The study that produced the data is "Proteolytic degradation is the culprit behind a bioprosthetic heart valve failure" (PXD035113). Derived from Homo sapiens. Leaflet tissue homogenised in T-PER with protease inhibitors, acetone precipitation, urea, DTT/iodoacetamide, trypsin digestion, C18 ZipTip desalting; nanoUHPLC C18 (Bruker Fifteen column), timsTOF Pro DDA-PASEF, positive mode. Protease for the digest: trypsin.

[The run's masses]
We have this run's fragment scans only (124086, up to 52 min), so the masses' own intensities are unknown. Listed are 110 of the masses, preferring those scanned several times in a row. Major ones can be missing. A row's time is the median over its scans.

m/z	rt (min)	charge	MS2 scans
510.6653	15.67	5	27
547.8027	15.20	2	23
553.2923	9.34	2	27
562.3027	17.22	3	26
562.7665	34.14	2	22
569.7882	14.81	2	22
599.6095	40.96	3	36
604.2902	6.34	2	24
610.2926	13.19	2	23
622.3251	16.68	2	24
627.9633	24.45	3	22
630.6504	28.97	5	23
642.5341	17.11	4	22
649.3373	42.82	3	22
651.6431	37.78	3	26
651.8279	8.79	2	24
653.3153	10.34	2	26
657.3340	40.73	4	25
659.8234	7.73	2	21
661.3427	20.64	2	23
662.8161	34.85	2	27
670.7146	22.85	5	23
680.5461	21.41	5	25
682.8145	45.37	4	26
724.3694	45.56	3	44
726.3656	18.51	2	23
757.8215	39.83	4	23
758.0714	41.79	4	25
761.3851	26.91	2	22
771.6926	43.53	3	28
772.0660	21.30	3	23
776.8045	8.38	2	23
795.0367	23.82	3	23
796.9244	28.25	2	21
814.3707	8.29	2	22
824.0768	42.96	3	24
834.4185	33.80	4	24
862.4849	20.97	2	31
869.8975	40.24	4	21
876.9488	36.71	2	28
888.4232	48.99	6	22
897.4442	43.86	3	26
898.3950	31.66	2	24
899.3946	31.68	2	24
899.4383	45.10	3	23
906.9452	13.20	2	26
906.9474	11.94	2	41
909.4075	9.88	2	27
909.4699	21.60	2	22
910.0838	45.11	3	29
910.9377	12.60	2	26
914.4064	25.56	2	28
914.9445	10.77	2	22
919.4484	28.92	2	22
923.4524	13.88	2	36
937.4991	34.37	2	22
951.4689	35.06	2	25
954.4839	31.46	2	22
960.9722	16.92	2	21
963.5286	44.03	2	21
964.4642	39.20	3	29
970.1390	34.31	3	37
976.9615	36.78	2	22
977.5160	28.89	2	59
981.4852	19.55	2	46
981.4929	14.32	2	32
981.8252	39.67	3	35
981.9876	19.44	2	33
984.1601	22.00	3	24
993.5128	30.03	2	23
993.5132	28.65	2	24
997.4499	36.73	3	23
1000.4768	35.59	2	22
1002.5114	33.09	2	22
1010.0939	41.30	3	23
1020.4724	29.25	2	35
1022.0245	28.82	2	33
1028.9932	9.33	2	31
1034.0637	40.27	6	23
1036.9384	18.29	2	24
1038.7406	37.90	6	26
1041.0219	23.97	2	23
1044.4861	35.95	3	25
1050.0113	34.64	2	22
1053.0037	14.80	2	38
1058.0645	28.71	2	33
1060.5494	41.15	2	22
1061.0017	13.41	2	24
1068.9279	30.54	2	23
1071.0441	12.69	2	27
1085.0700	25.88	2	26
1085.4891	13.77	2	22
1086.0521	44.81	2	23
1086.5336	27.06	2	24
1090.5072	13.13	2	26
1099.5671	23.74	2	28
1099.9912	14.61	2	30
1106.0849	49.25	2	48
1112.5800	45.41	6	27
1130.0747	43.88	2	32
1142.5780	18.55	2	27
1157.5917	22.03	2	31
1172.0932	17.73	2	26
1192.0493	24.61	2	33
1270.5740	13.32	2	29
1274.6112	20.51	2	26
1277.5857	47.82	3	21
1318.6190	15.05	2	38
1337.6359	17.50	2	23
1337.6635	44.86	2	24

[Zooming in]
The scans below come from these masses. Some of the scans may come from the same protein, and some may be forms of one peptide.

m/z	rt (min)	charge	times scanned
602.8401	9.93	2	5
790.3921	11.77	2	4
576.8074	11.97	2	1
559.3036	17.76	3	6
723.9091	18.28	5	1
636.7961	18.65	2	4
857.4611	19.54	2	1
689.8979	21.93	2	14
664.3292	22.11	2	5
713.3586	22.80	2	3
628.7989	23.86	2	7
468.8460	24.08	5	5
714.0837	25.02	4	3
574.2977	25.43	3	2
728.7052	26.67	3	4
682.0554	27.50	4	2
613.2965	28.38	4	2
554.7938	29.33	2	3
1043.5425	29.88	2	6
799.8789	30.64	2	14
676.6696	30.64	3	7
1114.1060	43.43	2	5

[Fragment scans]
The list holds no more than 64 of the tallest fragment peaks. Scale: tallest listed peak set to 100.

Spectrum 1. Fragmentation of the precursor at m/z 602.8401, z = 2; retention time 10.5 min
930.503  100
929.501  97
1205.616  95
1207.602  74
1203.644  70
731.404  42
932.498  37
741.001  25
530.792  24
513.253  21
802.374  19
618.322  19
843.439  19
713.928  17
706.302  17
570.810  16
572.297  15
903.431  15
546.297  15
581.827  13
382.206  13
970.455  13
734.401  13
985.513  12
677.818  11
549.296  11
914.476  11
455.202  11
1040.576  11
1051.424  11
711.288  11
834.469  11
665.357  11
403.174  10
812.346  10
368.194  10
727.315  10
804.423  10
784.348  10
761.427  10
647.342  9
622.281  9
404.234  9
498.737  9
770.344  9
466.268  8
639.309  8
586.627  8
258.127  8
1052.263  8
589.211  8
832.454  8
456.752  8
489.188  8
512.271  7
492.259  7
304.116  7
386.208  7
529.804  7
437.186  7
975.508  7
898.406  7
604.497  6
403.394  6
Candidate peptides:
* FKPTLSQQQK | confident
Protein: Inter-alpha-trypsin inhibitor heavy chain H4 (ITIH4, Q14624)
Labelled peaks: 386.208 = y3-NH3 | 456.752 = b8-H2O++ | 618.322 = y5 | 731.404 = y6 | 832.454 = y7 | 929.501 = y8 | 930.503 = b8 | 1040.576 = y9-NH3

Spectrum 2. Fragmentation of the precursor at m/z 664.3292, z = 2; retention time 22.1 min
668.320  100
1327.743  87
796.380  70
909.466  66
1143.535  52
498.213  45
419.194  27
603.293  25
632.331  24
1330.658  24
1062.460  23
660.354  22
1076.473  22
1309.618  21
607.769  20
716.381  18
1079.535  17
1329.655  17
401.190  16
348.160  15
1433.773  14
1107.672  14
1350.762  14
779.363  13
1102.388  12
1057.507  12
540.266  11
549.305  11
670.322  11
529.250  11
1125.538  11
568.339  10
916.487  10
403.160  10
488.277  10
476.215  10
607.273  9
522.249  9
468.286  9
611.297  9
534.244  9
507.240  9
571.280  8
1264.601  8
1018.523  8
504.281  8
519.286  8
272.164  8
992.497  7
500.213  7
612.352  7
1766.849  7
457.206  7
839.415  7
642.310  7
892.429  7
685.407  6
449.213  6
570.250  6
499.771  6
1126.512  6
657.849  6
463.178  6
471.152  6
Candidate peptides:
* AISM[+15.9949]LQGLC[+57.0215]YR | confident
Protein: Latent-transforming growth factor beta-binding protein 2 (LTBP2, Q14767)
Labelled peaks: 272.164 = b3 | 348.160 = ISM[+15.9949] internal | 401.190 = b4-H2O | 419.194 = b4 | 468.286 = b5-CH4SO | 476.215 = SM[+15.9949]LQ internal | 498.213 = y3 | 611.297 = y4 | 632.331 = prec-CH4SO++ | 668.320 = y5 | 779.363 = y6-NH3 | 796.380 = y6 | 892.429 = y7-NH3 | 909.466 = y7 | 992.497 = y8-CH4SO | 1079.535 = y9-CH4SO | 1125.538 = y9-H2O | 1126.512 = y9-NH3 | 1143.535 = y9

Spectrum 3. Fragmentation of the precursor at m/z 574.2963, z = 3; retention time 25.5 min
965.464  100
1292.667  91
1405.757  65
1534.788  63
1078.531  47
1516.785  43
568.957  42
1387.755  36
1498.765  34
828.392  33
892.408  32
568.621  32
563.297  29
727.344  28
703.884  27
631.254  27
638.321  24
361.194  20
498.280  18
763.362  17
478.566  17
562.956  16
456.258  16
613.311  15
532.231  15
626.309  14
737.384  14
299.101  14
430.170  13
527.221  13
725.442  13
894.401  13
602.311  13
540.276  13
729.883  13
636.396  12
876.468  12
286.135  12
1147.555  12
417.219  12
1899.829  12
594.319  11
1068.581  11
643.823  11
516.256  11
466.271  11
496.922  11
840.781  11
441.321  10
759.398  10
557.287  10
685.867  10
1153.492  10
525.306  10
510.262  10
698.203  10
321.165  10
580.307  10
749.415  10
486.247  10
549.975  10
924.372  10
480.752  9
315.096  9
Candidate peptides:
* GEELKGHNTLPSPWR | fairly confident
Protein: Glutamine--tRNA ligase (QARS1, P47897)
Labelled peaks: 361.194 = y2 | 540.276 = b10++ | 557.287 = b5 | 568.621 = prec-NH3+++ | 568.957 = prec-NH3+++ iso1 | 638.321 = y11-NH3++ | 759.398 = y13-NH3++ | 1147.555 = y10-NH3 | 1292.667 = y11 | 1387.755 = y12-H2O | 1405.757 = y12 | 1516.785 = y13-H2O | 1534.788 = y13

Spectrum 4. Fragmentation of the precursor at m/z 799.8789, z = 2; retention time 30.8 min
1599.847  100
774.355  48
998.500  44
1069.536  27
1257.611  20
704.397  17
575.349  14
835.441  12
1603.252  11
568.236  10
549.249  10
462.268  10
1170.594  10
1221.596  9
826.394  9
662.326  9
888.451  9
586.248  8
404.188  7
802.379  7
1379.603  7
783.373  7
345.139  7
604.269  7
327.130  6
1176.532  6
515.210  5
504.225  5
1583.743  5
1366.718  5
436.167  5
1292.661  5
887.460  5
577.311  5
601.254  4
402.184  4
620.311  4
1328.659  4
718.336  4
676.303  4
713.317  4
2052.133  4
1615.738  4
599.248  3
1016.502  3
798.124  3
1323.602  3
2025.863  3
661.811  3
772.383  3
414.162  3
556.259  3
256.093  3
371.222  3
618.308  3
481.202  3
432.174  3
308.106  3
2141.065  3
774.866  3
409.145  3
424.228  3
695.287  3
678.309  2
Candidate peptides:
* IYFC[+57.0215]QIPC[+57.0215]LN[+0.9840]GGR | doubtful
Protein: Latent-transforming growth factor beta-binding protein 2 (LTBP2, Q14767), if the peptide is right
Labelled peaks: 404.188 = y4 | 424.228 = b3 | 661.811 = y11++ | 695.287 = b5-NH3 | 774.355 = y7

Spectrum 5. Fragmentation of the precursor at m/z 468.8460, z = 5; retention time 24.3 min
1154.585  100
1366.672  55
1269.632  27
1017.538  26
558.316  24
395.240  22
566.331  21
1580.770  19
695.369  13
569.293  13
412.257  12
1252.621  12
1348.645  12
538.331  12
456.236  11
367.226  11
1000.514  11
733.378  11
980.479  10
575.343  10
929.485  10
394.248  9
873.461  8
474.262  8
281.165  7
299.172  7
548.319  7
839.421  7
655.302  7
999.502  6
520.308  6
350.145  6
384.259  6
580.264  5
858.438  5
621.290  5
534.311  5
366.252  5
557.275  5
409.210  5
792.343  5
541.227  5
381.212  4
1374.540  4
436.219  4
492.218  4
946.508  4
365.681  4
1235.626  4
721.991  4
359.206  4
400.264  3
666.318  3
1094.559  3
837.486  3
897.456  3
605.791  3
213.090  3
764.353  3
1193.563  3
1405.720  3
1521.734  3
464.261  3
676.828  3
Candidate peptides:
* QLGLPGPPDVPDHAAYHPFRR | confident
Protein: Inter-alpha-trypsin inhibitor heavy chain H4 (ITIH4, Q14624)
Labelled peaks: 281.165 = b3-H2O | 299.172 = b3 | 350.145 = PDH internal | 384.259 = a4 | 394.248 = b4-H2O | 409.210 = PPDV internal | 412.257 = b4 | 456.236 = y11+++ | 492.218 = PDHAA internal | 548.319 = b6-H2O | 558.316 = y4-NH3 | 566.331 = b6 | 569.293 = y9-NH3++ | 575.343 = y4 | 621.290 = PPDVPD internal | 695.369 = y5-NH3 | 733.378 = b15++ | 839.421 = y14++ | 858.438 = b9-NH3 | 929.485 = y7-NH3 | 946.508 = y7 | 1000.514 = y8-NH3 | 1017.538 = y8 | 1154.585 = y9 | 1252.621 = y10-NH3 | 1269.632 = y10 | 1348.645 = y11-H2O | 1366.672 = y11 | 1580.770 = y13

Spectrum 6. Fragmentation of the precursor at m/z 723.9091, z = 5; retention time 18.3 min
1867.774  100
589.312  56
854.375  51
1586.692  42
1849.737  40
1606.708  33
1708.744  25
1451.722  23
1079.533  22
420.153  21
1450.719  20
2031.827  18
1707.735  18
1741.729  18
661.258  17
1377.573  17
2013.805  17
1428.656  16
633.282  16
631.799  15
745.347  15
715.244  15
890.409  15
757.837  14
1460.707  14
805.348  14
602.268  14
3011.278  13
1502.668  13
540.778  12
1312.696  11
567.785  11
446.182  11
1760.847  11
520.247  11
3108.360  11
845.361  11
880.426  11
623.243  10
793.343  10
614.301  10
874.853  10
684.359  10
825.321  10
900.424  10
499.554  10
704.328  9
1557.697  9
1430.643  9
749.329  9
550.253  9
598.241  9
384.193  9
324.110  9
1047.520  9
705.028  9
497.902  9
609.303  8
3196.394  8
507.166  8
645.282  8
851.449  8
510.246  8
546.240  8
Candidate peptides:
* C[+57.0215]VC[+57.0215]SPGYQLHPSQAYC[+57.0215]TDDNEC[+57.0215]LRDPC[+57.0215]KGK | fairly confident
Protein: Latent-transforming growth factor beta-binding protein 2 (LTBP2, Q14767)
Labelled peaks: 497.902 = y12+++ | 507.166 = b4 | 589.312 = y5 | 631.799 = y10++ | 704.328 = y6 | 749.329 = b13-NH3++ | 757.837 = b13++ | 793.343 = b14++ | 805.348 = y20+++ | 845.361 = y14-H2O++ | 854.375 = y14++ | 1606.708 = y13 | 1707.735 = y14 | 1708.744 = y14 iso1 | 1849.737 = y15-H2O | 1867.774 = y15 | 2013.805 = y16-NH3 | 3196.394 = y27

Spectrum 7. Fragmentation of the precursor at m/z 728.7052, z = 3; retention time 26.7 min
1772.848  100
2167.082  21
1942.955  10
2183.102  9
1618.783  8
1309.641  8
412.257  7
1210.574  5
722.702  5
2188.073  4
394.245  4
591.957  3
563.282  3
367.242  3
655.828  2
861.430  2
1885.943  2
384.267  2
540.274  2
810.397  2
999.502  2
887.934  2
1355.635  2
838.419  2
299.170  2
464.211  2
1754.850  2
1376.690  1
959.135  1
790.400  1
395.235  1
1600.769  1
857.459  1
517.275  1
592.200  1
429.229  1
Against scan 5, this peptide measures about 156.10 Da lighter. The peaks in common include scan 5's b3 and b4. Moved by the same mass: scan 5's y7 to 790.400 (y6 here), y8 to 861.430 (y7 here), y11 to 1210.574 (y10 here).
Candidate peptides:
* QLGLPGPPDVPDHAAYHPFR | fairly confident
Protein: Inter-alpha-trypsin inhibitor heavy chain H4 (ITIH4, Q14624)
Labelled peaks: 299.170 = b3 | 394.245 = b4-H2O | 395.235 = b4-NH3 | 412.257 = b4 | 464.211 = PGPPD internal | 563.282 = PGPPDV internal | 722.702 = prec-H2O+++ | 790.400 = y6 | 838.419 = y15++ | 857.459 = b9-H2O | 861.430 = y7 | 1210.574 = y10 | 1309.641 = y11 | 1376.690 = b14-H2O | 1600.769 = y14-H2O | 1618.783 = y14 | 1754.850 = y16-H2O | 1772.848 = y16 | 1885.943 = y17 | 1942.955 = y18

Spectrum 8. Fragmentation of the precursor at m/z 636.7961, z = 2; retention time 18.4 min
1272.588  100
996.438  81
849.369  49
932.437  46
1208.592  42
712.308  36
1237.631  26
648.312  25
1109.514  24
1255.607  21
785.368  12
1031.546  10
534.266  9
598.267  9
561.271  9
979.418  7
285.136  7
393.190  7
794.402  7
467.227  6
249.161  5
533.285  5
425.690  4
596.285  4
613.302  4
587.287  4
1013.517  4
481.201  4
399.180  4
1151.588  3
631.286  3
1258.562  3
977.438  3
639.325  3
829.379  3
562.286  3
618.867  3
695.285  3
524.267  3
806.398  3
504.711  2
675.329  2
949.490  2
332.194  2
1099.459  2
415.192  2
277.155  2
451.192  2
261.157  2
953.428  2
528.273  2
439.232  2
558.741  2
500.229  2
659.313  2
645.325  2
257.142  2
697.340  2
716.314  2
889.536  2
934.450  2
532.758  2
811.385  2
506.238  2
Candidate peptides:
* YIFHNFM[+15.9949]ER | confident
Protein: Inter-alpha-trypsin inhibitor heavy chain H4 (ITIH4, Q14624)
Labelled peaks: 249.161 = a2 | 277.155 = b2 | 399.180 = FHN internal | 451.192 = y3 | 534.266 = y4-CH4SO | 598.267 = y4 | 648.312 = y5-CH4SO | 675.329 = b5 | 695.285 = y5-NH3 | 712.308 = y5 | 785.368 = y6-CH4SO | 849.369 = y6 | 932.437 = y7-CH4SO | 979.418 = y7-NH3 | 996.438 = y7 | 1109.514 = y8 | 1272.588 = prec

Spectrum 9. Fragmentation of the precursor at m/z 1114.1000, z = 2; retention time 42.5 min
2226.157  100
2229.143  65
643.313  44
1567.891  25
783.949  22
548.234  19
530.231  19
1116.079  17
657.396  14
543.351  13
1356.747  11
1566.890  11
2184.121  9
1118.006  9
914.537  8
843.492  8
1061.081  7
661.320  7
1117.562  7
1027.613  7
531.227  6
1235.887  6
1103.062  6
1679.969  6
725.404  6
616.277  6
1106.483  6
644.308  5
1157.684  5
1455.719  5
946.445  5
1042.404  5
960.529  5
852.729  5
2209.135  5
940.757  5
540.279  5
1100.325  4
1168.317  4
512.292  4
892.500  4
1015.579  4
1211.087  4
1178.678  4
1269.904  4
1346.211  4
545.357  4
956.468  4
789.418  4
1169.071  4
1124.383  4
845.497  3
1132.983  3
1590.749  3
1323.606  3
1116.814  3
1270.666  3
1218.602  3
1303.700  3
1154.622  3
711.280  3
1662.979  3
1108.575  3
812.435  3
Candidate peptides:
* [-17.0265]-QSTFTLPLSNQLASVNPSLVK | fairly confident
Protein: Latent-transforming growth factor beta-binding protein 2 (LTBP2, Q14767)
Labelled peaks: 530.231 = b5-H2O | 540.279 = PLSNQ internal | 543.351 = y5 | 548.234 = b5 | 643.313 = b6-H2O | 657.396 = y6 | 661.320 = b6 | 783.949 = y15++ | 843.492 = y8 | 914.537 = y9 | 1027.613 = y10 | 1356.747 = y13 | 1566.890 = y15 | 1679.969 = y16

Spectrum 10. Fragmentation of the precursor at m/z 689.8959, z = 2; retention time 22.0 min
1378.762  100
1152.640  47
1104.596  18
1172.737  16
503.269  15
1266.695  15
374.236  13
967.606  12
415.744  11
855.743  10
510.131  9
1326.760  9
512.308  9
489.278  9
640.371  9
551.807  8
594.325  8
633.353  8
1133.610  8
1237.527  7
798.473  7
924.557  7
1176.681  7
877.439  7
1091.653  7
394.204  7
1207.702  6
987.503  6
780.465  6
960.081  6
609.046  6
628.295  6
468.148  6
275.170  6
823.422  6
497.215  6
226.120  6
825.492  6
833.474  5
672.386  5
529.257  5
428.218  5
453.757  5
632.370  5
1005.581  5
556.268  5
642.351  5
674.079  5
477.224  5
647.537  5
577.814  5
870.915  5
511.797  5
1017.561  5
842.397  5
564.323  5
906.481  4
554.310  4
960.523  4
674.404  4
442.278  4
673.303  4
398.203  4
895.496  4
Candidate peptides:
* LLFKGSEMVVAGK | fairly confident
Protein: Inter-alpha-trypsin inhibitor heavy chain H4 (ITIH4, Q14624)
Labelled peaks: 275.170 = y3 | 374.236 = y4 | 503.269 = b9++ | 633.353 = y12++ | 877.439 = y9 | 906.481 = b8 | 987.503 = y10-H2O | 1104.596 = b10 | 1378.762 = prec

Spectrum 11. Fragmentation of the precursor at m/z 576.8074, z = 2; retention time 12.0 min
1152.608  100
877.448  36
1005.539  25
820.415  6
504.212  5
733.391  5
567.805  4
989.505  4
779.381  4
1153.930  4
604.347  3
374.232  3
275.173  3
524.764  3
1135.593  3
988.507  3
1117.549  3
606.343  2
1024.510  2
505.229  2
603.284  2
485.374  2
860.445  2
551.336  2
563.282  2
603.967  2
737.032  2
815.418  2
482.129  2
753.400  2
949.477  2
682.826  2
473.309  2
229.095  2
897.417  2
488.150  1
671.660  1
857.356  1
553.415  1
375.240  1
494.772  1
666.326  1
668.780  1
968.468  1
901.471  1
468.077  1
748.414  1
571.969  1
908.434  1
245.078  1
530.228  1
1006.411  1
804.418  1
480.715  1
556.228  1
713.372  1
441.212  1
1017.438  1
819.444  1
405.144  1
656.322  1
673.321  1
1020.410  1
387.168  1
Candidate peptides:
* FKGSEMVVAGK | confident
Protein: Inter-alpha-trypsin inhibitor heavy chain H4 (ITIH4, Q14624)
Labelled peaks: 275.173 = y3 | 405.144 = GSEM internal | 473.309 = y5 | 567.805 = prec-H2O++ | 604.347 = y6 | 733.391 = y7 | 779.381 = b7 | 820.415 = y8 | 860.445 = b8-H2O | 877.448 = y9 | 949.477 = b9 | 988.507 = b10-H2O | 1005.539 = y10 | 1152.608 = prec

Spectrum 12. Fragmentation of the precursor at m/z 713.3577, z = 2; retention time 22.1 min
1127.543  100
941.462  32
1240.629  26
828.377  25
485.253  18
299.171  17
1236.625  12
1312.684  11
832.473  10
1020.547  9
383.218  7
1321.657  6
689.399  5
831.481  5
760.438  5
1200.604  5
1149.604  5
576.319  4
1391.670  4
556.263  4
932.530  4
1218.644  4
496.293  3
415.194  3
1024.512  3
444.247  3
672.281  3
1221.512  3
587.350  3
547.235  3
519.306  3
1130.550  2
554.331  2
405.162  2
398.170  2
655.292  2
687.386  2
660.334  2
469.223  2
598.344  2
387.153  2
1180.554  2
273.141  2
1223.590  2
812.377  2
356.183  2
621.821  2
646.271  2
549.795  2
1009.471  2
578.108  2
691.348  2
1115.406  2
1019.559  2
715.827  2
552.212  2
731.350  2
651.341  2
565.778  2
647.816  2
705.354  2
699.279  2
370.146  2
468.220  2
Candidate peptides:
* NAIWIDC[+57.0215]GIHAR | confident
Protein: Carboxypeptidase B2 (CPB2, Q96IY4)
Labelled peaks: 299.171 = b3 | 383.218 = y3 | 468.220 = b4-NH3 | 485.253 = b4 | 496.293 = y4 | 598.344 = b5 | 647.816 = y11-NH3++ | 828.377 = y7 | 941.462 = y8 | 1127.543 = y9 | 1180.554 = b10 | 1223.590 = y10-NH3 | 1240.629 = y10
Probable co-eluting peptide: STSESTAALGC[+57.0215]LVK, charge 2, m/z 712.36; its peaks: 405.162 = b4 | 576.319 = y5 | 689.399 = y6 | 760.438 = y7 | 831.481 = y8 | 932.530 = y9 | 1019.559 = y10

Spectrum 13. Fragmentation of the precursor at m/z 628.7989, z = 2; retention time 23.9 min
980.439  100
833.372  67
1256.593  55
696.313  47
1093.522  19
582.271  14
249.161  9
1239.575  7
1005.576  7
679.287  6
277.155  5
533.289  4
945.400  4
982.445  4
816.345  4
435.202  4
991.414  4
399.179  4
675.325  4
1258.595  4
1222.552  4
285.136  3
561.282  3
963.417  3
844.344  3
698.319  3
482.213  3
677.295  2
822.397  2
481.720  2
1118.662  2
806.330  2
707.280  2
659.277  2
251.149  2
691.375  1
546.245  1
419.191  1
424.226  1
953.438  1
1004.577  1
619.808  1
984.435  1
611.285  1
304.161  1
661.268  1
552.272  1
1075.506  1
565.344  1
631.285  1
Compared with scan 8, this peptide measures about 15.99 Da lighter. The peaks in common include scan 8's b2 and b5. Shifted by that mass: that scan's y3 to 435.202, y4 to 582.271, y5 to 696.313, y6 to 833.372, y7 to 980.439.
Candidate peptides:
* YIFHNFMER | confident
Protein: Inter-alpha-trypsin inhibitor heavy chain H4 (ITIH4, Q14624)
Labelled peaks: 249.161 = a2 | 277.155 = b2 | 285.136 = FH internal | 304.161 = y2 | 399.179 = FHN internal | 424.226 = b3 | 435.202 = y3 | 481.720 = y7-H2O++ | 482.213 = y7-NH3++ | 533.289 = a4 | 546.245 = FHNF internal | 561.282 = b4 | 582.271 = y4 | 675.325 = b5 | 679.287 = y5-NH3 | 696.313 = y5 | 816.345 = y6-NH3 | 822.397 = b6 | 833.372 = y6 | 953.438 = b7 | 963.417 = y7-NH3 | 980.439 = y7 | 1075.506 = y8-H2O | 1093.522 = y8 | 1256.593 = prec

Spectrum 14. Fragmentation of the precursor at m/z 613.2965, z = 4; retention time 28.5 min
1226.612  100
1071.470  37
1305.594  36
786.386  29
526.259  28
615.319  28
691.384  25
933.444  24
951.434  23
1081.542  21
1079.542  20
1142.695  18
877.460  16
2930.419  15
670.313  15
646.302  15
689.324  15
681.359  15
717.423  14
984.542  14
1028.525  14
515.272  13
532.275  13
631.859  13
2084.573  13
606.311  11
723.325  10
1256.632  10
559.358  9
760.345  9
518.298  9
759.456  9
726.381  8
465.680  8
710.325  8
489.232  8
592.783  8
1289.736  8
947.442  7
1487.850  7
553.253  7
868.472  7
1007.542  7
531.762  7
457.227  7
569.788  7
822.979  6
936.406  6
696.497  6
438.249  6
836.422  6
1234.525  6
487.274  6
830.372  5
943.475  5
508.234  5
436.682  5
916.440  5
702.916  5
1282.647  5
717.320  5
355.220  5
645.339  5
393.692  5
Candidate peptides:
* AYISMHSYSQHIVFPYSYTR | fairly confident
Protein: Carboxypeptidase B2 (CPB2, Q96IY4)
Labelled peaks: 393.692 = y6++ | 526.259 = y4 | 689.324 = y5 | 786.386 = y6 | 933.444 = y7 | 1282.647 = y10 | 1305.594 = b11

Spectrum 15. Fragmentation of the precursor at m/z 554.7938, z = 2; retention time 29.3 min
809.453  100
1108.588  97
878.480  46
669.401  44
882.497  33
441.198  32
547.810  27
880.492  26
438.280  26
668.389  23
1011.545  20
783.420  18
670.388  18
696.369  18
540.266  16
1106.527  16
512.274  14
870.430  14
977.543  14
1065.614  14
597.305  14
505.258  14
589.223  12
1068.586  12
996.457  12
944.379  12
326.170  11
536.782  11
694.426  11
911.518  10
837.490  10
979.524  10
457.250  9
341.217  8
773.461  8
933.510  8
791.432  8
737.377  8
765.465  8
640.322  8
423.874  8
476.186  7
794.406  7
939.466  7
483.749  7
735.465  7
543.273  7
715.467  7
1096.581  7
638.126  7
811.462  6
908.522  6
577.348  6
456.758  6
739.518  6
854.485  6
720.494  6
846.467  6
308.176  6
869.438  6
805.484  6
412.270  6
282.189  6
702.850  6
Candidate peptides: no reliable match

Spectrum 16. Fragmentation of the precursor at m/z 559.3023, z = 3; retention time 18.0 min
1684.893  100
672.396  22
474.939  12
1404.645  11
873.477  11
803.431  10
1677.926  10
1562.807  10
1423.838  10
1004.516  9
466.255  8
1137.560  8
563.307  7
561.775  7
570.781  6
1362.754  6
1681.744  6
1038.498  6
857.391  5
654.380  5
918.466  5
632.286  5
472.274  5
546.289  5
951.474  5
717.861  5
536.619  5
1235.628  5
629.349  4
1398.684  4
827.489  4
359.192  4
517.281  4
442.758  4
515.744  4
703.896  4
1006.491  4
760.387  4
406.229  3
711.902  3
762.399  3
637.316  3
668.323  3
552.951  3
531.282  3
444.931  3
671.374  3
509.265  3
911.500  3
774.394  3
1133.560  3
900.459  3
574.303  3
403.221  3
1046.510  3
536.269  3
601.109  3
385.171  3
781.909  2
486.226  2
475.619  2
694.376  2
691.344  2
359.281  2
Candidate peptides: unassigned

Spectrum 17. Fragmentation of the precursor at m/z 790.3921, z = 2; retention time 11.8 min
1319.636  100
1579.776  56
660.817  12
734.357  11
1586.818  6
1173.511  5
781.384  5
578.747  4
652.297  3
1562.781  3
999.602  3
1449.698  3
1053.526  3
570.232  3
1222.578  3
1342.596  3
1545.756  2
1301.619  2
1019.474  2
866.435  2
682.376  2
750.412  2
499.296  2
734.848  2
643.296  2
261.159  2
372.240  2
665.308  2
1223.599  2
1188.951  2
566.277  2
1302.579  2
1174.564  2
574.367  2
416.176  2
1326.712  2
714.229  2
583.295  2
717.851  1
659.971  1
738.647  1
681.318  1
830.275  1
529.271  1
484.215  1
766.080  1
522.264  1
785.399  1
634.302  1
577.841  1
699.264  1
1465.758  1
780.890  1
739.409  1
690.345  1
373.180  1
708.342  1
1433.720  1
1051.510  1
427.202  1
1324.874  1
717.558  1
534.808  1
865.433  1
Candidate peptides:
* IFPGNWDNHSHKK | confident
Protein: Lactadherin (MFGE8, Q08431)
Labelled peaks: 261.159 = b2 | 499.296 = y4 | 529.271 = b5 | 570.232 = PGNWD internal | 708.342 = b12-H2O++ | 750.412 = y6 | 781.384 = prec-H2O++ | 865.433 = y7 | 1051.510 = y8 | 1222.578 = y10 | 1301.619 = y11-H2O | 1302.579 = y11-NH3 | 1319.636 = y11 | 1579.776 = prec

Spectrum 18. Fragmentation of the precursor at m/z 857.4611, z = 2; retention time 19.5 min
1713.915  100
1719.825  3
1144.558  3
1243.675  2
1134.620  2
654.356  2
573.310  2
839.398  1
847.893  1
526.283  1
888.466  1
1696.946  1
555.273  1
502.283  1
Candidate peptides:
* [+57.0215]-LQDRGPDVLTATVSGK | doubtful
* LQD[+57.0215]RGPDVLTATVSGK | doubtful
* LQDRGPD[+57.0215]VLTATVSGK | doubtful
The site of the modification is ambiguous.
Protein: Inter-alpha-trypsin inhibitor heavy chain H4 (ITIH4, Q14624), if the peptide is right
Labelled peaks, taking the likeliest candidate: 526.283 = b9++ | 839.398 = b7 | 1713.915 = prec

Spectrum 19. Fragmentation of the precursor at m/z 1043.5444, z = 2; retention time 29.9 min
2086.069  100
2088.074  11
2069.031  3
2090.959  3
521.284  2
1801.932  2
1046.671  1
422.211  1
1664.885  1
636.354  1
Candidate peptides:
* NAVHVNLFETPVEAQYVR | tentative
Protein: Lactadherin (MFGE8, Q08431), if the peptide is right
Labelled peaks: 422.211 = b4 | 521.284 = b5 | 636.354 = y5 | 1664.885 = y14 | 1801.932 = y15 | 2086.069 = prec

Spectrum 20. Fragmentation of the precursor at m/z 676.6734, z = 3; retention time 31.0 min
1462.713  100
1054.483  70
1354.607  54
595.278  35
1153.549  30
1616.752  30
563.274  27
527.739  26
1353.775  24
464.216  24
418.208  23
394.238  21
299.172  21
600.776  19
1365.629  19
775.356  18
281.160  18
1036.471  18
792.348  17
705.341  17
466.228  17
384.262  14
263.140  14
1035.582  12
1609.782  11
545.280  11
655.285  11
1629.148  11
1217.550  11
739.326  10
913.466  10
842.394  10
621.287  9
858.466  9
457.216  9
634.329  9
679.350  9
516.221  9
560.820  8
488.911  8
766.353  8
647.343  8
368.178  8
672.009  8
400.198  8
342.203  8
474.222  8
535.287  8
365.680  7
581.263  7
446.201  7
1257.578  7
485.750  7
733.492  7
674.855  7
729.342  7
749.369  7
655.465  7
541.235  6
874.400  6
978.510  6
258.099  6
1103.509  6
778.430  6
Against scan 7, the neutral mass is about 156.10 Da lighter. The peaks in common include scan 7's b3. Moved by the same mass: that scan's y7 to 705.341 (y6 here), y10 to 1054.483 (y9 here), y11 to 1153.549 (y10 here), y16 to 1616.752 (y15 here).
Candidate peptides:
* QLGLPGPPDVPDHAAYHPF | confident
Protein: Inter-alpha-trypsin inhibitor heavy chain H4 (ITIH4, Q14624)
Labelled peaks: 263.140 = y2 | 281.160 = b3-H2O | 299.172 = b3 | 400.198 = y3 | 464.216 = PGPPD internal | 527.739 = y9++ | 621.287 = PPDVPD internal | 655.285 = PDHAAY internal | 705.341 = y6 | 842.394 = y7 | 1036.471 = y9-H2O | 1054.483 = y9 | 1153.549 = y10 | 1365.629 = y12 | 1616.752 = y15

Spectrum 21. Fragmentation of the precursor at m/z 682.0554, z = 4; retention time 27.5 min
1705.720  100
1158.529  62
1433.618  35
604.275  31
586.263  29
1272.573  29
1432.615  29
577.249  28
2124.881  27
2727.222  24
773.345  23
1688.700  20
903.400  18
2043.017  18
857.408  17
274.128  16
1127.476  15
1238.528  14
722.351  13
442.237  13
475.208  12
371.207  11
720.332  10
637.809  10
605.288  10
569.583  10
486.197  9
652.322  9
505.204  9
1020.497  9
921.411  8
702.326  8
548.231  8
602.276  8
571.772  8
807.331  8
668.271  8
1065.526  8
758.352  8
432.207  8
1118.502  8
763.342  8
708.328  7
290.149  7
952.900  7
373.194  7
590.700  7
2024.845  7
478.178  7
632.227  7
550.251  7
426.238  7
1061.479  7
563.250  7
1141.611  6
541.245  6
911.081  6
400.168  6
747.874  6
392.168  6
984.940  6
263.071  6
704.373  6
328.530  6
Candidate peptides: unknown

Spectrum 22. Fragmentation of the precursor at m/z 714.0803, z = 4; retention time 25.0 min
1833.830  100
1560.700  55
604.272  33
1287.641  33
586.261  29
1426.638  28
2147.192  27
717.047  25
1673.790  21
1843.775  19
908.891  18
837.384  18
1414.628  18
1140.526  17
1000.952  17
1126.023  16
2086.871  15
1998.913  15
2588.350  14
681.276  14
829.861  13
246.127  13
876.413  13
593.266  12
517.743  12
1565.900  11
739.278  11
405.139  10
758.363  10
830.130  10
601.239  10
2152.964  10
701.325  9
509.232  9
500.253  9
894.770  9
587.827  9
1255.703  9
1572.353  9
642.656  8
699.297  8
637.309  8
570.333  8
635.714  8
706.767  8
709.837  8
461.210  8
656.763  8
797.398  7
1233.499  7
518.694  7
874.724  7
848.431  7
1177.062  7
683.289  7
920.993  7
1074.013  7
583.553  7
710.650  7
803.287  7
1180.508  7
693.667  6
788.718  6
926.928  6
Candidate peptides: none found

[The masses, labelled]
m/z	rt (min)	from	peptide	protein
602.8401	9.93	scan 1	FKPTLSQQQK	ITIH4
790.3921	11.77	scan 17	IFPGNWDNHSHKK	MFGE8
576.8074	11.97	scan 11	FKGSEMVVAGK	ITIH4
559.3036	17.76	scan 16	unknown	-
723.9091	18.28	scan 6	C[+57.0215]VC[+57.0215]SPGYQLHPSQAYC[+57.0215]TDDNEC[+57.0215]LRDPC[+57.0215]KGK	LTBP2
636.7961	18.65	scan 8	YIFHNFM[+15.9949]ER	ITIH4
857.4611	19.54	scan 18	[+57.0215]-LQDRGPDVLTATVSGK (only a guess)	ITIH4, if the peptide is right
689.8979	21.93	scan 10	LLFKGSEMVVAGK	ITIH4
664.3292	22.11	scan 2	AISM[+15.9949]LQGLC[+57.0215]YR	LTBP2
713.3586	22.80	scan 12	NAIWIDC[+57.0215]GIHAR	CPB2
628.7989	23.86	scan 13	YIFHNFMER	ITIH4
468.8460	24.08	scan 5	QLGLPGPPDVPDHAAYHPFRR	ITIH4
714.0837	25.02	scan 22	unknown	-
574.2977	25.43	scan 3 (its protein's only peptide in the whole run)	GEELKGHNTLPSPWR	QARS1 (rests on one peptide)
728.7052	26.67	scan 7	QLGLPGPPDVPDHAAYHPFR	ITIH4
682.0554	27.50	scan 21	unknown	-
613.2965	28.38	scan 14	AYISMHSYSQHIVFPYSYTR	CPB2
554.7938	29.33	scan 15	unknown	-
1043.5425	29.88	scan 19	NAVHVNLFETPVEAQYVR (uncertain)	MFGE8, if the peptide is right
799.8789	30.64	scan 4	IYFC[+57.0215]QIPC[+57.0215]LN[+0.9840]GGR (only a guess)	LTBP2, if the peptide is right
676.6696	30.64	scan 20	QLGLPGPPDVPDHAAYHPF	ITIH4
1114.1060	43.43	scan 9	[-17.0265]-QSTFTLPLSNQLASVNPSLVK	LTBP2

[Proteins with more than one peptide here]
- Scans 1, 5, 7, 8, 10, 11, 13 and 20: 7 peptides of Inter-alpha-trypsin inhibitor heavy chain H4 (ITIH4, Q14624). These scans cover residues 215-224, 484-496, 538-546 and 669-689 of its 930 residues. Scan 18 may belong here too.
- Scans 2, 6 and 9: 3 peptides of Latent-transforming growth factor beta-binding protein 2 (LTBP2, Q14767). These scans cover residues 455-475, 666-676 and 870-899 of its 1821 residues. Scan 4 may belong here too.
- Scans 12 and 14: 2 peptides of Carboxypeptidase B2 (CPB2, Q96IY4). These scans cover residues 172-183 and 305-324 of its 423 residues.